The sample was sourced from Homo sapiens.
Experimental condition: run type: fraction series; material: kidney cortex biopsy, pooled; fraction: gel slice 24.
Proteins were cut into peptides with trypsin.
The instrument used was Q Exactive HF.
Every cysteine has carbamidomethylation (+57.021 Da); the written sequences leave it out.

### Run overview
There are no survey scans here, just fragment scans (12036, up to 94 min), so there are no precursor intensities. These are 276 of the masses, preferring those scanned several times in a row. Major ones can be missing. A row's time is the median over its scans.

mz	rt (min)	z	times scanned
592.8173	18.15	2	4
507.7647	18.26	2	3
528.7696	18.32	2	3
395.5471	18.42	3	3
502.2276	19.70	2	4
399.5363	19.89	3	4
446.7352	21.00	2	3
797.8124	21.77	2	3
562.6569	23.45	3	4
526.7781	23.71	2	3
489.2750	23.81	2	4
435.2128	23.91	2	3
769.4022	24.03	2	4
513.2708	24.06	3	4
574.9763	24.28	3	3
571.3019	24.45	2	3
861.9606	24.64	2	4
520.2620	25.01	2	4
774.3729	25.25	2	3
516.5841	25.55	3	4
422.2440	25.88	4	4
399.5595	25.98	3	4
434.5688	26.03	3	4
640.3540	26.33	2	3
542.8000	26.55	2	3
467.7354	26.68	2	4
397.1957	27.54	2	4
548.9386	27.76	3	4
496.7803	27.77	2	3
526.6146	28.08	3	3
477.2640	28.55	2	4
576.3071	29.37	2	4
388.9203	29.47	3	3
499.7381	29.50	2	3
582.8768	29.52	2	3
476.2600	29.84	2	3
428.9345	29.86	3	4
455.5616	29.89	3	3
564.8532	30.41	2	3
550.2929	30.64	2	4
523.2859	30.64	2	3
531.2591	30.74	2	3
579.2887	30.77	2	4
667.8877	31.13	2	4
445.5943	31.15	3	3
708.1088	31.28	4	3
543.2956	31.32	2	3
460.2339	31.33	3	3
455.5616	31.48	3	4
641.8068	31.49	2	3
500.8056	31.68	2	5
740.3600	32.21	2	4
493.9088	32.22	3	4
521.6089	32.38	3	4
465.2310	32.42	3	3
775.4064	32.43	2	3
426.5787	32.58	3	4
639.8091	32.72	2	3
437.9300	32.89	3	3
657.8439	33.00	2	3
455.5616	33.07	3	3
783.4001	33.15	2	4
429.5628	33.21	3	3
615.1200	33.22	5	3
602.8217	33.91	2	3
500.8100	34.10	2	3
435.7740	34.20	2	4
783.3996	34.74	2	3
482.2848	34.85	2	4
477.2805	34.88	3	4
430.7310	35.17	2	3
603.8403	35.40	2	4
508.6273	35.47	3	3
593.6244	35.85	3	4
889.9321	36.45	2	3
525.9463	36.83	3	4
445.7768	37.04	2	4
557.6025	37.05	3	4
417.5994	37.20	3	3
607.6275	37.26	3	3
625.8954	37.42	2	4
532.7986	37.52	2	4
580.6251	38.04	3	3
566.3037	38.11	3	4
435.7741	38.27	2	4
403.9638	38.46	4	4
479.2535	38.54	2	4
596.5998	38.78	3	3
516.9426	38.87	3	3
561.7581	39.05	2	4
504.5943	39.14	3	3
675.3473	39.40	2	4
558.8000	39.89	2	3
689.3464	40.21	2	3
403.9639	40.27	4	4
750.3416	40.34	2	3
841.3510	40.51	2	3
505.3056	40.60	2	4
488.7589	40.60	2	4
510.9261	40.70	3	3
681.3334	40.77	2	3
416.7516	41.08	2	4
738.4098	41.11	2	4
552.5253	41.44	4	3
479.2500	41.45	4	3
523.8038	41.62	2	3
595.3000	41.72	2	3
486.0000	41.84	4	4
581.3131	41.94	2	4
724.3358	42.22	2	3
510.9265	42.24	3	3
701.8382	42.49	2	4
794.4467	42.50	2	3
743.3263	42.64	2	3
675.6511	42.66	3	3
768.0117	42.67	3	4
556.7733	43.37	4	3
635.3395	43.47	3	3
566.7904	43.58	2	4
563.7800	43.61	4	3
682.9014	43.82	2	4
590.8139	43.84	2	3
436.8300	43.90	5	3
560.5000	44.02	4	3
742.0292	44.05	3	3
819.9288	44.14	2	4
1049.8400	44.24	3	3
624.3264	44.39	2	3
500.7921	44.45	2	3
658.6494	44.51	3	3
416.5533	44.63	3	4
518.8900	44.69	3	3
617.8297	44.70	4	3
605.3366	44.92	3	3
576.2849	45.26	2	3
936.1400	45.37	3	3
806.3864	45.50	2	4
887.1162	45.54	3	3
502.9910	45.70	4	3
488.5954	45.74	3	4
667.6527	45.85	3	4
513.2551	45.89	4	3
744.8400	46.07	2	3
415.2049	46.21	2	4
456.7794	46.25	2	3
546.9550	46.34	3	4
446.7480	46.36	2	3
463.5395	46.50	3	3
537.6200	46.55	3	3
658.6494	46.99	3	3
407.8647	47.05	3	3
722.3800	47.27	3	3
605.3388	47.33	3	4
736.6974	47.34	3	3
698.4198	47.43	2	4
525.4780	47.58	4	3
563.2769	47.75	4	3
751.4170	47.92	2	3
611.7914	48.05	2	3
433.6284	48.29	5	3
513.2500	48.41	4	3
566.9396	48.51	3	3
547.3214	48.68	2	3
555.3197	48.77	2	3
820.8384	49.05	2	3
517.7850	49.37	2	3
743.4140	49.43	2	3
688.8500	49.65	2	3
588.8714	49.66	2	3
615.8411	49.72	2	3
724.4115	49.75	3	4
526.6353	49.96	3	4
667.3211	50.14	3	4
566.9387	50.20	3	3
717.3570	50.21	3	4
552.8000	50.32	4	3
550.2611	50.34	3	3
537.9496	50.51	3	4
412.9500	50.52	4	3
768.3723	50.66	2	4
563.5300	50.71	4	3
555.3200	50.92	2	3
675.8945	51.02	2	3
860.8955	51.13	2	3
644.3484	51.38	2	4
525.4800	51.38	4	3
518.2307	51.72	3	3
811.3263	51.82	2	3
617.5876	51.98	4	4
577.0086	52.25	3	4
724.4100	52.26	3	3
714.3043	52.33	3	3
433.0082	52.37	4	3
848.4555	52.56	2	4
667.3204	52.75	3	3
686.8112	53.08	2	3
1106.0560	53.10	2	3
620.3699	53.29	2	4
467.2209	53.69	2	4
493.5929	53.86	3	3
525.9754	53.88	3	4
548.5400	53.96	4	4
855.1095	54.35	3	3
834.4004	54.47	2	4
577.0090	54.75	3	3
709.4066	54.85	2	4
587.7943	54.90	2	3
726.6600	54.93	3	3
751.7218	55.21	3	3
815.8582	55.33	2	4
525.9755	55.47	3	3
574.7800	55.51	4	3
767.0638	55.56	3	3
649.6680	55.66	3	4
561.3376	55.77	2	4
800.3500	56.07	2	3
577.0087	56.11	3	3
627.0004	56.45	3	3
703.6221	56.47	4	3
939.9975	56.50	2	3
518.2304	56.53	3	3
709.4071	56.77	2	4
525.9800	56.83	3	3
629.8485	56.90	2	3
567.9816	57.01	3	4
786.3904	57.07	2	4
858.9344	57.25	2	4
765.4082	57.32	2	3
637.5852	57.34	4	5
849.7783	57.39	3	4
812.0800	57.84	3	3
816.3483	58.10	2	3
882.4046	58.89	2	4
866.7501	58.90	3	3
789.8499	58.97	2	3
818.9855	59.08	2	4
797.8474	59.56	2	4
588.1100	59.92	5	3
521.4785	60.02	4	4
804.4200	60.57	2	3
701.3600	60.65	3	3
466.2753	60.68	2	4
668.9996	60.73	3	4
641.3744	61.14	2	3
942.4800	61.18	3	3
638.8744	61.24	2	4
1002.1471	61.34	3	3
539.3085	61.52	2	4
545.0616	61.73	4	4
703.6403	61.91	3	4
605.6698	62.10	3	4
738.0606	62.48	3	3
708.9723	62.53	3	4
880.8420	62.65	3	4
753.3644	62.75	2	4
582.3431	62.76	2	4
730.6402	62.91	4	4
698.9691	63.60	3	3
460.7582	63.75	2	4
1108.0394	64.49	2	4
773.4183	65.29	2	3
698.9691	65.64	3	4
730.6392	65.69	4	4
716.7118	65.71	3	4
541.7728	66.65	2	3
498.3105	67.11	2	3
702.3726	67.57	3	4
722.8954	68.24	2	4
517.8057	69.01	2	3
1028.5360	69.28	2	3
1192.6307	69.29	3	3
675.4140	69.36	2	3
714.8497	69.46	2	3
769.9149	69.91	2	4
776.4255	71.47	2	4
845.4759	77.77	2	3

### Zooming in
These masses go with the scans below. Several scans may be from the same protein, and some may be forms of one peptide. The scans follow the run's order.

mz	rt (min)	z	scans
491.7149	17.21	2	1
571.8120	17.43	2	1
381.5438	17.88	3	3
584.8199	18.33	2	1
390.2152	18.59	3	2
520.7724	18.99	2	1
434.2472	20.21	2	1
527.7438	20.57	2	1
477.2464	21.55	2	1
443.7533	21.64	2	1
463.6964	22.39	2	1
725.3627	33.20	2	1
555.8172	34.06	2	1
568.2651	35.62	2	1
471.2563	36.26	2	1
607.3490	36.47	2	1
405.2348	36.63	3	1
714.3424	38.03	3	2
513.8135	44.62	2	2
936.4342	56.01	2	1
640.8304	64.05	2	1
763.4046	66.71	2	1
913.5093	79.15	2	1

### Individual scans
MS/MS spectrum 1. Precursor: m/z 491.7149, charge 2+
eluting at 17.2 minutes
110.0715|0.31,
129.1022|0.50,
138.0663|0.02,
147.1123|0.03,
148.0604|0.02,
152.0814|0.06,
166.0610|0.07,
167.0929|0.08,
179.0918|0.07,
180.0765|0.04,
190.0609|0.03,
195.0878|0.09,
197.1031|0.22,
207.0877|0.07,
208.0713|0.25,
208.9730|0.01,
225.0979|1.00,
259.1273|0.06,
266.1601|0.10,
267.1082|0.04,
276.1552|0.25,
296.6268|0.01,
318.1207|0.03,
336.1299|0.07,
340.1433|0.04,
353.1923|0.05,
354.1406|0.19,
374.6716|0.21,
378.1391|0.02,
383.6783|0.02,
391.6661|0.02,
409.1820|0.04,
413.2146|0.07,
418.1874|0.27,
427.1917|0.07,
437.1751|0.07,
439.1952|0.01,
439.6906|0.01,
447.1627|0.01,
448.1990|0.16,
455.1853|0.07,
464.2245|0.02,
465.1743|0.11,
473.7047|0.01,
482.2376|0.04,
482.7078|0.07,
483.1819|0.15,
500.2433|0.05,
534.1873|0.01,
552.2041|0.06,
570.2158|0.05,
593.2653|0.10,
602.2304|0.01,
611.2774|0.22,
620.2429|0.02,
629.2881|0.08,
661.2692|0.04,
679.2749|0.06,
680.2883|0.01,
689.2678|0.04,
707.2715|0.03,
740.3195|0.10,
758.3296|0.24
Assignments: 225.10 b2; 110.07 immonium H; 418.19 b7++; 276.16 y2; 758.33 y6; 611.28 y5-H2O; 197.10 a2; 354.14 b3; 448.20 y7++; 483.18 b4; 465.17 b4-H2O; 740.32 y6-H2O; 266.16 HK internal; 629.29 y5; 207.09 b2-H2O; 413.21 y3; 336.13 b3-H2O; 482.71 prec-H2O++; 455.19 a4; 679.27 a6; 259.13 y2-NH3; 552.20 b5-H2O; 353.19 SHK internal; 570.22 b5; 500.24 y4; 409.18 b7-H2O++; 689.27 b6-H2O; 267.11 HE internal; 482.24 y4-H2O; 707.27 b6; 148.06 y1; 439.20 y7-H2O++
Peptide: SHEESHKE (0.99)

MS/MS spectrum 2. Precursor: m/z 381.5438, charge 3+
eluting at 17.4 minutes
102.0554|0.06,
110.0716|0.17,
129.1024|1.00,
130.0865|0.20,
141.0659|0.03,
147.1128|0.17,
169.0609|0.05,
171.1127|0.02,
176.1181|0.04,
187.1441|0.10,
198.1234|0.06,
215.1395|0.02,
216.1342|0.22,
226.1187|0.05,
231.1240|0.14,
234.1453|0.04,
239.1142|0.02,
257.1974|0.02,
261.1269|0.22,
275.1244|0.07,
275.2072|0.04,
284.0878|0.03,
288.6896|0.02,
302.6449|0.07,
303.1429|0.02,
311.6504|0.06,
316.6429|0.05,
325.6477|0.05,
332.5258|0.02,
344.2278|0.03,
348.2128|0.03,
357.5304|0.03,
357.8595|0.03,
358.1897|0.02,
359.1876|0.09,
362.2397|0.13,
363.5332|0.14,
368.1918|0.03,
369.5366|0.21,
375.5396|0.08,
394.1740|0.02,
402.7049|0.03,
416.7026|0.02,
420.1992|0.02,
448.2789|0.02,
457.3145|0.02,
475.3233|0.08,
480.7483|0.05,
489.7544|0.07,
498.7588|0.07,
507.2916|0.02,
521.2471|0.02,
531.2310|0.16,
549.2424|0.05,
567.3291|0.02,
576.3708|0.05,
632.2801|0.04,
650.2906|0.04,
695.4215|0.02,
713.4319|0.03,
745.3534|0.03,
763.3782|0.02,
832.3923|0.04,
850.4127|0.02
Assignments: 129.10 y1-H2O; 130.09 y1-NH3; 110.07 immonium H; 147.11 y1; 362.24 y3; 475.32 y4; 375.54 prec-H2O+++; 489.75 b9-H2O++; 275.12 b5-H2O++; 498.76 b9++; 102.06 a1; 576.37 y5; 169.06 b2-H2O; 325.65 b6-H2O++; 549.24 b5-H2O; 650.29 b6-H2O; 275.21 y2; 344.23 y3-H2O; 284.09 b3-H2O; 348.21 y6-H2O++; 713.43 y6; 763.38 b7-H2O; 507.29 y9++; 695.42 y6-H2O; 257.20 y2-H2O; 457.31 y4-H2O; 850.41 b8-H2O; 288.69 y5++
Peptide: EGDKHTLSKK (0.99)

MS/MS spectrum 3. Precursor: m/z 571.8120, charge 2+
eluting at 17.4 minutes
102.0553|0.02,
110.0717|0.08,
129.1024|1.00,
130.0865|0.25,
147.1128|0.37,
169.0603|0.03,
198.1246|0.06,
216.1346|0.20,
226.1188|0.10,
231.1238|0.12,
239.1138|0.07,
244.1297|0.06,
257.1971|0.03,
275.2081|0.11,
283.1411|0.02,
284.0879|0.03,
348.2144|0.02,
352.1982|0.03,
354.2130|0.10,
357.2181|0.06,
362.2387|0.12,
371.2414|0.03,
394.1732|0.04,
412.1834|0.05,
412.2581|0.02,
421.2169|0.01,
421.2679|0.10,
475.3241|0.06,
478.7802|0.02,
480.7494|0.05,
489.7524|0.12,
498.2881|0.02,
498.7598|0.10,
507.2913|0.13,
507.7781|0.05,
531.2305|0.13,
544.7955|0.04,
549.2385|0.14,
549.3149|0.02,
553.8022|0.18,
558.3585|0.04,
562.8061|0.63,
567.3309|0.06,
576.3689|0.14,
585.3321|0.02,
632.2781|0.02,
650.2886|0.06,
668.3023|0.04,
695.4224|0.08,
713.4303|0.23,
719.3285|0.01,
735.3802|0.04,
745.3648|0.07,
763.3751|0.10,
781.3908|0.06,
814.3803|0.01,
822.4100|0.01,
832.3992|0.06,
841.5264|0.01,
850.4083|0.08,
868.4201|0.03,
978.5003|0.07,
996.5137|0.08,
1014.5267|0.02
Same neutral mass as scan 2, in a different charge state and at about the same time. Recurring here: that scan's b9++, y1, y2, y3, y4, y5, y6 and y9++.
Assignments: 129.10 y1-H2O; 562.81 prec-H2O++; 147.11 y1; 130.09 y1-NH3; 713.43 y6; 216.13 SK internal; 576.37 y5; 549.24 b5-H2O; 507.29 y9++; 489.75 b9-H2O++; 362.24 y3; 275.21 y2; 421.27 y7++; 498.76 b9++; 763.38 b7-H2O; 996.51 b9; 850.41 b8-H2O; 695.42 y6-H2O; 110.07 immonium H; 978.50 b9-H2O; 239.11 HT internal; 650.29 b6-H2O; 244.13 DK internal; 781.39 b7; 475.32 y4; 198.12 SK-H2O internal; 357.22 y6++; 412.18 b4-H2O; 668.30 b6; 558.36 y5-H2O; 352.20 HTL internal; 868.42 b8; 169.06 b2-H2O; 257.20 y2-H2O; 284.09 b3-H2O; 498.29 y9-H2O++; 102.06 a1; 478.78 y8++; 412.26 y7-H2O++; 348.21 y6-H2O++; 841.53 y7
Peptide: EGDKHTLSKK (0.99)

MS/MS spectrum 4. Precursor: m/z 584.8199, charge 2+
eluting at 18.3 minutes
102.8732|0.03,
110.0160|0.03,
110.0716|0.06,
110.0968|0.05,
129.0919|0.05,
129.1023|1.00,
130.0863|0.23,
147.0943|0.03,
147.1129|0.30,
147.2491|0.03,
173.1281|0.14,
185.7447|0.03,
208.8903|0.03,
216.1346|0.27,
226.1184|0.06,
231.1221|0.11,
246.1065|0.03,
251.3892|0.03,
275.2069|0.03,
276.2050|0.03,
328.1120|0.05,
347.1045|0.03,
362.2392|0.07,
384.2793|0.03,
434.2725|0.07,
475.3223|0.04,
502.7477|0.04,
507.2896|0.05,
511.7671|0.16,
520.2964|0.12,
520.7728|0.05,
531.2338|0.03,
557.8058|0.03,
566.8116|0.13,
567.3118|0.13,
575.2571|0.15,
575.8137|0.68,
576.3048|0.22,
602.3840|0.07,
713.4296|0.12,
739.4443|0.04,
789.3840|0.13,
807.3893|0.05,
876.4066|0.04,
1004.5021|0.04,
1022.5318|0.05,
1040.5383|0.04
Relative to scan 2, the neutral mass is about 26.02 Da heavier. Recurring here: scan 2's y1, y2, y3, y4, y6 and y9++. Moved by the same mass, divided by the ion's charge: that scan's b9++ to 511.77.
Assignments: 129.10 y1-H2O; 575.81 prec-H2O++; 147.11 y1; 216.13 SK internal; 130.09 y1-NH3; 576.30 prec-NH3++; 511.77 b9++; 575.26 b5-H2O; 789.38 b7-H2O; 713.43 y6; 362.24 y3; 110.07 immonium H; 807.39 b7; 507.29 y9++; 1022.53 b9; 328.11 b3; 475.32 y4; 1004.50 b9-H2O; 275.21 y2
Peptide: [Delta:H(2)C(2)]-EGDKHTLSKK (0.60); or other (0.40)

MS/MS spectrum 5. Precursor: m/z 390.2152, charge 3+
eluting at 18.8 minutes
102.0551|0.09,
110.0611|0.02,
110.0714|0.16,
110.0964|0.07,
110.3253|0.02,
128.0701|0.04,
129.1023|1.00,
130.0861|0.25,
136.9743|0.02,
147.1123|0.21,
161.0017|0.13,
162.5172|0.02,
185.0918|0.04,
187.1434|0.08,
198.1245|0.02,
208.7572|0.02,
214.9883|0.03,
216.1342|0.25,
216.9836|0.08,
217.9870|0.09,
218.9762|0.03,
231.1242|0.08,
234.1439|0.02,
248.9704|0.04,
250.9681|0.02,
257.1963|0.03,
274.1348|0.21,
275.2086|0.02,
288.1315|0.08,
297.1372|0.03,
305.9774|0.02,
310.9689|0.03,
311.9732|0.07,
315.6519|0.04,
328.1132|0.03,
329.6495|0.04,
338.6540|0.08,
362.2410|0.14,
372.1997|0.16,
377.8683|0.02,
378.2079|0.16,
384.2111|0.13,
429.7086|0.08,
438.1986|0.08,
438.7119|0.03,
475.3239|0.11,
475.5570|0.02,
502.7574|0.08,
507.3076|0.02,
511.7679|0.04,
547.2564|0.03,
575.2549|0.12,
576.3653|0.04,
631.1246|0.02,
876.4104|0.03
Against scan 2, the neutral mass is about 26.01 Da heavier. Shared peaks include that scan's y1, y2, y3, y4 and y5. Moved by the same mass, divided by the ion's charge: scan 2's b9++ to 511.77.
Assignments: 129.10 y1-H2O; 130.09 y1-NH3; 147.11 y1; 110.07 immonium H; 362.24 y3; 384.21 prec-H2O+++; 575.25 b5-H2O; 475.32 y4; 102.06 immonium E; 338.65 b6-H2O++; 288.13 b5-H2O++; 438.20 b4-H2O; 502.76 b9-H2O++; 576.37 y5; 511.77 b9++; 128.07 a1; 185.09 a2; 438.71 b8-H2O++; 297.14 b5++; 257.20 y2-H2O; 876.41 b8-H2O; 328.11 b3; 275.21 y2
Peptide: [Delta:H(2)C(2)]-EGDKHTLSKK (0.85); or other (0.15)

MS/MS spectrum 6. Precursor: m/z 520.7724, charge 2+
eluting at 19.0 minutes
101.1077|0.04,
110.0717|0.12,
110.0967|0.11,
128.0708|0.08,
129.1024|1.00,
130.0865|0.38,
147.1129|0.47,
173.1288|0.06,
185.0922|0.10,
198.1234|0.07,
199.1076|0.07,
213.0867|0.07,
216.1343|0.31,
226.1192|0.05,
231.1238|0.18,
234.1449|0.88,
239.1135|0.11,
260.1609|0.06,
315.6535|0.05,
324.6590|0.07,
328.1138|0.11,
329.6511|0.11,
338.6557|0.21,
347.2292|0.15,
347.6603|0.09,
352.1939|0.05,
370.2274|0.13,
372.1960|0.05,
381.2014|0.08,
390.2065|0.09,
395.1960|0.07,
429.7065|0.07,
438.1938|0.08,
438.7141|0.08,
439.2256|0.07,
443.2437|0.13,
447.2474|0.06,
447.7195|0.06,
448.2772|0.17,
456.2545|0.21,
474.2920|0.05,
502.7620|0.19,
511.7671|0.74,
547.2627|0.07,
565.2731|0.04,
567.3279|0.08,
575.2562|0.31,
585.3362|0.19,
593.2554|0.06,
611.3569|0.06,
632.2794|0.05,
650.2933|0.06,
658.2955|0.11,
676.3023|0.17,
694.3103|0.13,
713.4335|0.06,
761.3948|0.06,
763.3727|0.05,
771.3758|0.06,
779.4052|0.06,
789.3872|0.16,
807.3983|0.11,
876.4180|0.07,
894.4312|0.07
Compared with scan 5, this peptide measures about 128.09 Da lighter. Shared peaks include scan 5's b3 and y1. Moved by the same mass, divided by the ion's charge: that scan's b9++ to 447.72 (b8++ here), y3 to 234.14 (y2 here), y4 to 347.23 (y3 here), y5 to 448.28 (y4 here).
Assignments: 129.10 y1-H2O; 234.14 y2; 511.77 prec-H2O++; 147.11 y1; 130.09 y1-NH3; 575.26 b5-H2O; 216.13 y2-H2O; 338.66 b6-H2O++; 585.34 y5; 448.28 y4; 676.30 b6-H2O; 789.39 b7-H2O; 347.23 y3; 694.31 b6; 443.24 y8++; 110.07 immonium H; 239.11 HT internal; 807.40 b7; 328.11 b3; 185.09 a2; 347.66 b6++; 438.19 b4-H2O; 438.71 b8-H2O++; 567.33 y5-H2O; 128.07 a1; 395.20 b7-H2O++; 894.43 b8; 213.09 b2; 876.42 b8-H2O; 447.72 b8++; 713.43 y6; 779.41 a7; 101.11 immonium K
Peptide: [Delta:H(2)C(2)]-EGDKHTLSK (0.90)

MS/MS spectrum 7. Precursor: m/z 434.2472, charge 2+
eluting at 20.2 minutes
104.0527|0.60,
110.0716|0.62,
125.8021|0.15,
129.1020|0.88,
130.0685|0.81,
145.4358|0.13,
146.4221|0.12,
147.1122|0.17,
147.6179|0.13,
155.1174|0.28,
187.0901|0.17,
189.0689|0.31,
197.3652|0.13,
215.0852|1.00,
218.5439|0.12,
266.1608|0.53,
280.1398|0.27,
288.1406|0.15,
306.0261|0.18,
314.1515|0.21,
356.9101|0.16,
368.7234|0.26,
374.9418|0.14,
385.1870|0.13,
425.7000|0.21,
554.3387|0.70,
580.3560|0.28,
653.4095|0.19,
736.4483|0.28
Assignments: no ion series assigned
Peptide: unidentified

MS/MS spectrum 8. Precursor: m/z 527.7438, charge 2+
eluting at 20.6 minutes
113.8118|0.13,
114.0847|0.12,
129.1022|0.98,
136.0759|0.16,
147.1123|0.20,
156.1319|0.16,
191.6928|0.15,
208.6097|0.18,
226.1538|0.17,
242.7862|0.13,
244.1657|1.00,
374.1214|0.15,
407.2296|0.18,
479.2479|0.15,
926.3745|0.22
Assignments: 244.17 y2; 129.10 y1-H2O; 926.37 y7; 147.11 y1; 407.23 y3; 226.15 y2-H2O; 136.08 immonium Y
Peptide: KCCAQYPK (0.99)

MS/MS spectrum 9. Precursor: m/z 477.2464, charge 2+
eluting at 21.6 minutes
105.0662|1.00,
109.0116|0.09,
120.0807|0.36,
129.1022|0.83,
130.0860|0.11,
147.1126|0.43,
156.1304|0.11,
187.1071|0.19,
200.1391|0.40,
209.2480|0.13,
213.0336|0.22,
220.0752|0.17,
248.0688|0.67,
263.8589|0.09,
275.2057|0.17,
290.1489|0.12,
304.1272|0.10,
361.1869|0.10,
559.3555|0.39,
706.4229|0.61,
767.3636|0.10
Assignments: 129.10 y1-H2O; 248.07 b2; 706.42 y7; 147.11 y1; 200.14 AK internal; 559.36 y6; 120.08 immonium F; 275.21 y2; 220.08 a2; 290.15 FAA internal; 130.09 y1-NH3; 361.19 FAAA internal
Peptide: SCFAAAAKK (0.98)

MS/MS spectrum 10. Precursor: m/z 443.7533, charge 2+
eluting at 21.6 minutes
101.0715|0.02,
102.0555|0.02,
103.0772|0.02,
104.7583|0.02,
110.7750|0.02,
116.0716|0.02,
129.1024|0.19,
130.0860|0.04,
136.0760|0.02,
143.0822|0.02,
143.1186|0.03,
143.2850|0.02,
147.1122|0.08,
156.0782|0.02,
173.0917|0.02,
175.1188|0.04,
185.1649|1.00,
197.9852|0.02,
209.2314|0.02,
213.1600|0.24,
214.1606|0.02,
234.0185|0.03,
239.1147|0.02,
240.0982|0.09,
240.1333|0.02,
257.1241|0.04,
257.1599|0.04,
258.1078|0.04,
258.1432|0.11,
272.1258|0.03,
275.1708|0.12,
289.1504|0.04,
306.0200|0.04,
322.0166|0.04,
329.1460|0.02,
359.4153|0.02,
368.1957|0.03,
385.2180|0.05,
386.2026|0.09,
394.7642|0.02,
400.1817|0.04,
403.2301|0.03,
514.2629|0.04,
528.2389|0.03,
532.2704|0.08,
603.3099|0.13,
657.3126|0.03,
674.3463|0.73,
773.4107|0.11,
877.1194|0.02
Assignments: 185.16 a2; 674.35 y6; 213.16 b2; 129.10 y1-H2O; 603.31 y5; 275.17 y2; 773.41 y7; 258.14 y2-NH3; 240.10 EQ-H2O internal; 386.20 y3-NH3; 147.11 y1; 532.27 y4; 385.22 y3-H2O; 400.18 AAEQ internal; 258.11 EQ internal; 257.12 QQ internal; 130.09 y1-NH3; 514.26 y4-H2O; 257.16 y2-H2O; 657.31 y6-NH3; 272.13 AAE internal; 403.23 y3; 101.07 immonium Q; 143.08 AA internal; 329.15 AEQ internal; 102.06 immonium E
Peptide: LVAAEQQK (0.99)

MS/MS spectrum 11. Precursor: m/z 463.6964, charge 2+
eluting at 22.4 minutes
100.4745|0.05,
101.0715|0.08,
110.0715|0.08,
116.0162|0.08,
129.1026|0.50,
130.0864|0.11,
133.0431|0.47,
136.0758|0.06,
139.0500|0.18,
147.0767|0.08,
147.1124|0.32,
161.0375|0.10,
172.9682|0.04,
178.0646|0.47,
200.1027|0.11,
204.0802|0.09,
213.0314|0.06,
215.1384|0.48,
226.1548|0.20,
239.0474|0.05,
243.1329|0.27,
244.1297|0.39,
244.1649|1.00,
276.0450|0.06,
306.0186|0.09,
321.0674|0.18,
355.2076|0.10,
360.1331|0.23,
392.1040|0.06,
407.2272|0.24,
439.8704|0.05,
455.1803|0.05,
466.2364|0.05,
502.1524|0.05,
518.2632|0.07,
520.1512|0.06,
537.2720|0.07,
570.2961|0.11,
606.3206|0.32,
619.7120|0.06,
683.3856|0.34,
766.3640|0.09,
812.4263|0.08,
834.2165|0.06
Compared with scan 8, the neutral mass is about 128.09 Da lighter. Recurring here: that scan's y1, y2 and y3.
Assignments: 244.16 y2; 129.10 y1-H2O; 133.04 a1; 147.11 y1; 606.32 y5; 407.23 y3; 360.13 CAQ internal; 226.15 y2-H2O; 321.07 b2; 130.09 y1-NH3; 101.07 immonium Q; 518.26 y4-NH3; 136.08 immonium Y; 392.10 b3; 455.18 prec-NH3++; 502.15 b4-H2O
Peptide: CCAQYPK (0.99)

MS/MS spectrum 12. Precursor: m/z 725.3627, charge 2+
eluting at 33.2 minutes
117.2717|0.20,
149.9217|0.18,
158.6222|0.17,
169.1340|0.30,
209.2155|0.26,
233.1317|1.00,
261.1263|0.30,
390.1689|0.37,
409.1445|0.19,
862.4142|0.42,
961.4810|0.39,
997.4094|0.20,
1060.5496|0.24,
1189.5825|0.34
Assignments: 233.13 a2; 862.41 y7; 961.48 y8; 390.17 b3; 1189.58 y10; 261.13 b2; 1060.55 y9
Peptide: M[Oxidation]IEVVCNDRLGK (0.90)

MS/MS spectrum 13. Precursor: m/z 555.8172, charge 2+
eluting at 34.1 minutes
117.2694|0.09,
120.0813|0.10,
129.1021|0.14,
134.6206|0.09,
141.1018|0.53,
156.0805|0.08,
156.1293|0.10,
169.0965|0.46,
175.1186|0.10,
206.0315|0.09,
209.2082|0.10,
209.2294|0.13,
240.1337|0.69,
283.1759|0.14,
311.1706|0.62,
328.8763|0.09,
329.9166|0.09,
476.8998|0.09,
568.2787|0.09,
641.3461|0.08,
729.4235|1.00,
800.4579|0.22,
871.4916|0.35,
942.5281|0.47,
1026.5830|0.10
Assignments: 729.42 y7; 240.13 b3; 311.17 b4; 141.10 a2; 942.53 y10; 169.10 b2; 871.49 y9; 800.46 y8; 283.18 a4; 175.12 y1
Peptide: APAAAPSSLAVR (0.90)

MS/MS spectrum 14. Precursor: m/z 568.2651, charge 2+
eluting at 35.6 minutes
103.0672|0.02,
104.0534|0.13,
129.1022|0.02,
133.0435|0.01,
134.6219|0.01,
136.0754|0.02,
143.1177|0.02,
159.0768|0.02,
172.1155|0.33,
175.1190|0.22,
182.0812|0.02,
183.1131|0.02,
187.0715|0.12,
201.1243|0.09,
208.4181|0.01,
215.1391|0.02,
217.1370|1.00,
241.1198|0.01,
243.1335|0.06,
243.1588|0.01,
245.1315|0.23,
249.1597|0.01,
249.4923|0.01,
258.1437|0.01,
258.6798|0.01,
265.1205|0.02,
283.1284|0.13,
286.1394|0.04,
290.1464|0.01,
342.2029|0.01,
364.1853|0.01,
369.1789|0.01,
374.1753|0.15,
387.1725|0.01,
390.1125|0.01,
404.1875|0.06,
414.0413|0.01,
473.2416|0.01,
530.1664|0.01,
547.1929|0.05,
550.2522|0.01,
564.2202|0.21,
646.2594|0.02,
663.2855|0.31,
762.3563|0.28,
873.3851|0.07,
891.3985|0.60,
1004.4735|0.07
Assignments: 217.14 a2; 891.40 y7; 663.29 y5; 762.36 y6; 245.13 b2; 175.12 y1; 564.22 y4; 374.18 b3; 104.05 immonium M; 873.39 y7-H2O; 1004.47 y8; 243.13 IE internal; 404.19 y3; 547.19 y4-NH3; 215.14 IE-CO internal; 646.26 y5-NH3; 342.20 IEV internal; 290.15 y2; 473.24 b4; 133.04 immonium C(cam)
Peptide: MIEVVCNDR (0.99)

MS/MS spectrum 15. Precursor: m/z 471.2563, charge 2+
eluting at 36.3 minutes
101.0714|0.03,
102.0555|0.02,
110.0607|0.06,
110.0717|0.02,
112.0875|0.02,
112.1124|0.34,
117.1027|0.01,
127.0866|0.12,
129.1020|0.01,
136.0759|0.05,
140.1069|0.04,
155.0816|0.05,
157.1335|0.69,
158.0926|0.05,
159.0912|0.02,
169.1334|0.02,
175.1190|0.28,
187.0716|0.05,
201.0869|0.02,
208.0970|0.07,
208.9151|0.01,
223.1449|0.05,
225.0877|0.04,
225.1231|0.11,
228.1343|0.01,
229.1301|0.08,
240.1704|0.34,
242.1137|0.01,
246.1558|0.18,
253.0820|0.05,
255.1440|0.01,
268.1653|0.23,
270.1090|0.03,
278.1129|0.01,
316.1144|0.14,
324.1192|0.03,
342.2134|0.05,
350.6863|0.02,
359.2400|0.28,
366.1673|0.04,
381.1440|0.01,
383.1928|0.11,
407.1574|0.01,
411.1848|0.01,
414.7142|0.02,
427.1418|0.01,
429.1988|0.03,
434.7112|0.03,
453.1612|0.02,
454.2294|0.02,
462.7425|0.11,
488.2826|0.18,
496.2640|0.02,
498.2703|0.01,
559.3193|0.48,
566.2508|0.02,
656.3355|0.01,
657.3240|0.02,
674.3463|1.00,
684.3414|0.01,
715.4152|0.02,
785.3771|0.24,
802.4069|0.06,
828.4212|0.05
Assignments: 674.35 y6; 559.32 y5; 112.11 a1; 240.17 a2; 359.24 y3; 175.12 y1; 785.38 y7-NH3; 268.17 b2; 488.28 y4; 246.16 y2; 316.11 DAE internal; 383.19 b3; 462.74 prec-NH3++; 229.13 y2-NH3; 802.41 y7; 342.21 y3-NH3; 187.07 DA internal; 158.09 y1-NH3; 140.11 b1; 366.17 b3-NH3; 101.07 immonium Q; 429.20 DAEI internal; 102.06 immonium E; 566.25 b5-NH3; 454.23 b4; 657.32 y6-NH3; 201.09 AE internal; 112.09 immonium R-NH3; 656.34 y6-H2O
Peptide: [Delta:H(2)C(2)]-LQDAEIAR (0.85); or other (0.15)

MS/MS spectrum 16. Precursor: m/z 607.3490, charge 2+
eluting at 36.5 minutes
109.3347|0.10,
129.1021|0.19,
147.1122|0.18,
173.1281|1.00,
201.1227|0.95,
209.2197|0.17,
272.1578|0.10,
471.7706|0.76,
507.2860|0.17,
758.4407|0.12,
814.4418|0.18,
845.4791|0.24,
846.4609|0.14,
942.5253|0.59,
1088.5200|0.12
Assignments: 173.13 a2; 201.12 b2; 471.77 y8++; 942.53 y8; 845.48 y7; 129.10 y1-H2O; 147.11 y1; 507.29 y9++; 758.44 y6; 272.16 b3
Peptide: SLAPSLLDRNK (0.99)

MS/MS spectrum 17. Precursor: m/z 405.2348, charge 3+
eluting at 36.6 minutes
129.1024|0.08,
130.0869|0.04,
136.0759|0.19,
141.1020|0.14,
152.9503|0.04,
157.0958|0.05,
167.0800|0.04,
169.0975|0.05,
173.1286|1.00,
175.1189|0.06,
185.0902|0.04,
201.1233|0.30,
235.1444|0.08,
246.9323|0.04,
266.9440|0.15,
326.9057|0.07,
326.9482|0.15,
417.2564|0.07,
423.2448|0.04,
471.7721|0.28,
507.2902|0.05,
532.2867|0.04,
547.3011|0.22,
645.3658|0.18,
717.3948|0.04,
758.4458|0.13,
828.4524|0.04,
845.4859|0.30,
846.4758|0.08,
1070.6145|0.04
The same neutral mass as scan 16, at another charge and at about the same time. The peaks in common include that scan's b2, y6, y7, y8++ and y9++.
Assignments: 173.13 a2; 845.49 y7; 201.12 b2; 471.77 y8++; 645.37 y5; 141.10 AP-CO internal; 758.45 y6; 129.10 y1-H2O; 417.26 y3; 169.10 AP internal; 157.10 PS-CO internal; 507.29 y9++; 532.29 y4; 185.09 PS internal; 167.08 PS-H2O internal; 828.45 y7-NH3; 130.09 y1-NH3; 423.24 y7++
Peptide: SLAPSLLDRNK (0.99)

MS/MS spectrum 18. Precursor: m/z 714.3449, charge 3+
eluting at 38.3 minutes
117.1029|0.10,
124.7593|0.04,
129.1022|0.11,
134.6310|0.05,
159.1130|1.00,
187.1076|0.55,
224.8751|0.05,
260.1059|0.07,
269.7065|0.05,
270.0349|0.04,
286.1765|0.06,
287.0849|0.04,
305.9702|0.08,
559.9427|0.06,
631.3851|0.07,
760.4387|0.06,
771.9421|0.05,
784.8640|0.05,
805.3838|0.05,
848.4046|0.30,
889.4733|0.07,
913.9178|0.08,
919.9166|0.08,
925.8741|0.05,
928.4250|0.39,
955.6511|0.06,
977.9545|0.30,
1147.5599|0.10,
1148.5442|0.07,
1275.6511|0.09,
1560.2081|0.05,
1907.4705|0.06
Assignments: 159.11 a2; 187.11 b2; 928.43 y15++; 848.40 y14++; 977.95 y16++; 129.10 y1-H2O; 1147.56 y9; 1275.65 y10; 919.92 b16++; 631.39 y5; 889.47 y7; 260.11 VC internal; 286.18 b3; 760.44 y6
Peptide: SVVCSGFEKEEEENLTRK (0.99)

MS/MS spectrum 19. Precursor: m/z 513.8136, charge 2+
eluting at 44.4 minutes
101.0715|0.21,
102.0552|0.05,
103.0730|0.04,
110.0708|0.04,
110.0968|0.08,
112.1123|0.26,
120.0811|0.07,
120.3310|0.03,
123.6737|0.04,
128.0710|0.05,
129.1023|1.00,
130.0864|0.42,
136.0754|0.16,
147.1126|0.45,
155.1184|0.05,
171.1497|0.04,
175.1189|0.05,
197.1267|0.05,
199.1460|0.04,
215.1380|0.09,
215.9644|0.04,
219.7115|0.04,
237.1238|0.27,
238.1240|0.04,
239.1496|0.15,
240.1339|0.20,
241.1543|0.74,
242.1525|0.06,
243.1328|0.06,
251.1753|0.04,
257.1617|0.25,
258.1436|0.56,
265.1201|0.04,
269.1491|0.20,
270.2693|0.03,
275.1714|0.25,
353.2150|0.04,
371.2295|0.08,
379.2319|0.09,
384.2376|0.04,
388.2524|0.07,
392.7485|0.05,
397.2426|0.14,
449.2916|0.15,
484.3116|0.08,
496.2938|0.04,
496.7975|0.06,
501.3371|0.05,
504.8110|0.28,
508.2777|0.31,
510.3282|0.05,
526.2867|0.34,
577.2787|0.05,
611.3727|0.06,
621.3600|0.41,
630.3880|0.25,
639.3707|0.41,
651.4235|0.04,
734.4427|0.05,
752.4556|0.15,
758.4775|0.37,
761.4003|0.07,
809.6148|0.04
Assignments: 129.10 y1-H2O; 241.15 a2; 258.14 y2-NH3; 147.11 y1; 130.09 y1-NH3; 621.36 b5-H2O; 639.37 b5; 758.48 y6; 526.29 b4; 508.28 b4-H2O; 504.81 prec-H2O++; 257.16 y2-H2O; 275.17 y2; 630.39 y5; 101.07 immonium Q; 269.15 b2; 752.46 b6; 397.24 b3; 215.14 EL-CO internal; 379.23 b3-H2O; 371.23 y3-NH3; 484.31 y4-NH3; 388.25 y3; 611.37 a5; 243.13 EL internal; 734.44 b6-H2O; 102.06 immonium E; 128.07 a1; 501.34 y4; 251.18 y4++
Peptide: [Delta:H(2)C(2)]-ELKELIQK (0.75); or other (0.25)

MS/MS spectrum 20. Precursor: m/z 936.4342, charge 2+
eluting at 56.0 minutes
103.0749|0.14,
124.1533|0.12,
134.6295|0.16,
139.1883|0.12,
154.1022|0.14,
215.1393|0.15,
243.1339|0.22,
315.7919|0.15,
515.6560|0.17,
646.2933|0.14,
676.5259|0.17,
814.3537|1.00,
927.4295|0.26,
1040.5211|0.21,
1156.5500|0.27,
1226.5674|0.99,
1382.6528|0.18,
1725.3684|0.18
Assignments: 814.35 y7; 1226.57 y11; 927.43 y8; 243.13 b2; 1040.52 y9; 1382.65 y13; 215.14 a2; 646.29 b6
Peptide: LESCGVADLITTCYGGR (0.90)

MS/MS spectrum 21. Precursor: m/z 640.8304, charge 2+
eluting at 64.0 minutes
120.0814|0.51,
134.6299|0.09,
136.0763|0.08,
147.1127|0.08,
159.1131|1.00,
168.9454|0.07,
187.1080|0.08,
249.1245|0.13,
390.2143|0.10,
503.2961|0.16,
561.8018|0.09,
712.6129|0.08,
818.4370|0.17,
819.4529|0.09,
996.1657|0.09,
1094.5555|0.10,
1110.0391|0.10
Assignments: 159.11 a2; 120.08 immonium F; 818.44 y7; 503.30 y4; 390.21 y3; 1094.56 y9; 147.11 y1; 187.11 b2
Peptide: SVFESLDLGWK (0.99)

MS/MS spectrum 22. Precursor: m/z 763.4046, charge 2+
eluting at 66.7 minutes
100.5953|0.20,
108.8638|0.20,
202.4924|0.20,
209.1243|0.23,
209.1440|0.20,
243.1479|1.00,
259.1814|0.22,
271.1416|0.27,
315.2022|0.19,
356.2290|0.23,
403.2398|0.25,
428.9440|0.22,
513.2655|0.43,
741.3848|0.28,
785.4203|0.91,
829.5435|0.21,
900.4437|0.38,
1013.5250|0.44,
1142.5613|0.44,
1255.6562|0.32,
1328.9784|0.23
Assignments: 243.15 a2; 785.42 y7; 1013.53 y9; 1142.56 y10; 513.27 b4; 900.44 y8; 1255.66 y11; 741.38 b6; 271.14 b2; 356.23 a3
Peptide: [Delta:H(2)C(2)]-PFLELDTNLPANR (0.35); or other (0.65)

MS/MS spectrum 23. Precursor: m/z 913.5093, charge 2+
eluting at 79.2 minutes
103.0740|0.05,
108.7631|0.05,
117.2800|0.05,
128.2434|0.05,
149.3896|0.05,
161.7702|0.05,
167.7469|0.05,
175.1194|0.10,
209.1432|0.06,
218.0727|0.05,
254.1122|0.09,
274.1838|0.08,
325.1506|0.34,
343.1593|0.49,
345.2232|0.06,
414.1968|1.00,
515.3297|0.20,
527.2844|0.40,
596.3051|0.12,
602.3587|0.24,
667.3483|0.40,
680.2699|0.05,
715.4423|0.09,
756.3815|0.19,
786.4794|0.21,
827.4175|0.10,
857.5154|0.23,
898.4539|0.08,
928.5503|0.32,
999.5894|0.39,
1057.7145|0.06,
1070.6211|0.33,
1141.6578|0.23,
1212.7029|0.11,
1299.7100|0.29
Assignments: 414.20 b5; 343.16 b4; 527.28 b6; 667.35 b8-H2O; 999.59 y11; 325.15 b4-H2O; 1070.62 y12; 928.55 y10; 1299.71 y15; 602.36 y6; 1141.66 y13; 857.52 y9; 786.48 y8; 515.33 y5; 756.38 b9; 596.31 b7-H2O; 1212.70 y14; 175.12 y1; 827.42 b10; 715.44 y7; 254.11 b3-H2O; 898.45 b11; 274.18 y2; 345.22 y3
Peptide: [Acetyl]-AASAALSAAAAAAALSGLAVR (0.99)

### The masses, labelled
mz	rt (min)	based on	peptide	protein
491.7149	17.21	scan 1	SHEESHKE	S100A8
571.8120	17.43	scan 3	EGDKHTLSKK	S100A6
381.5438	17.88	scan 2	EGDKHTLSKK	S100A6
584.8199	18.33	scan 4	[Delta:H(2)C(2)]-EGDKHTLSKK (uncertain)	S100A6, if the peptide is right
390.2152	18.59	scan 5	[Delta:H(2)C(2)]-EGDKHTLSKK	S100A6
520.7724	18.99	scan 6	[Delta:H(2)C(2)]-EGDKHTLSK	S100A6
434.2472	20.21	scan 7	unknown	-
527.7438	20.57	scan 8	KCCAQYPK	CMC4
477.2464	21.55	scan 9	SCFAAAAKK	NDUFAF8
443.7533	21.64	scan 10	LVAAEQQK	TIMM8B
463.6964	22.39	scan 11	CCAQYPK	CMC4
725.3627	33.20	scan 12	M[Oxidation]IEVVCNDRLGK	UBL5
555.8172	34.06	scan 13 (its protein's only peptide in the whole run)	APAAAPSSLAVR	SMIM10L1 (rests on one peptide)
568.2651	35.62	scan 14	MIEVVCNDR	UBL5
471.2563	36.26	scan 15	[Delta:H(2)C(2)]-LQDAEIAR	S100A6
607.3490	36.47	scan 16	SLAPSLLDRNK	TMEM167A
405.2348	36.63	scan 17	SLAPSLLDRNK	TMEM167A
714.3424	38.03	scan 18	SVVCSGFEKEEEENLTRK	CMC4
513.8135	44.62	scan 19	[Delta:H(2)C(2)]-ELKELIQK (uncertain)	S100A6 (or a close relative), if the peptide is right
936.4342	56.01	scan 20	LESCGVADLITTCYGGR	GPD1 (or a close relative)
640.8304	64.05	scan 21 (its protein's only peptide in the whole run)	SVFESLDLGWK	ATP6V1B1 (rests on one peptide)
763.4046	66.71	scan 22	[Delta:H(2)C(2)]-PFLELDTNLPANR (only a guess)	DDT (or a close relative), if the peptide is right
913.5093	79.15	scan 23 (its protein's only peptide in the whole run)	[Acetyl]-AASAALSAAAAAAALSGLAVR	SMIM10L2A (rests on one peptide)

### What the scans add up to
- Scans 2, 3, 5, 6 and 15: 3 peptides of Protein S100-A6 (S100A6, P06703). These scans cover residues 23-32 and 48-55 of its 90 residues. Scans 4 and 19 may belong here too.
- Scans 8, 11 and 18: 3 peptides of Cx9C motif-containing protein 4 (CMC4, P56277). These scans cover residues 37-44 and 47-64 of its 68 residues.
- Scans 12 and 14: 2 peptides of Ubiquitin-like protein 5 (UBL5, Q9BZL1). These scans cover residues 1-12 of its 73 residues.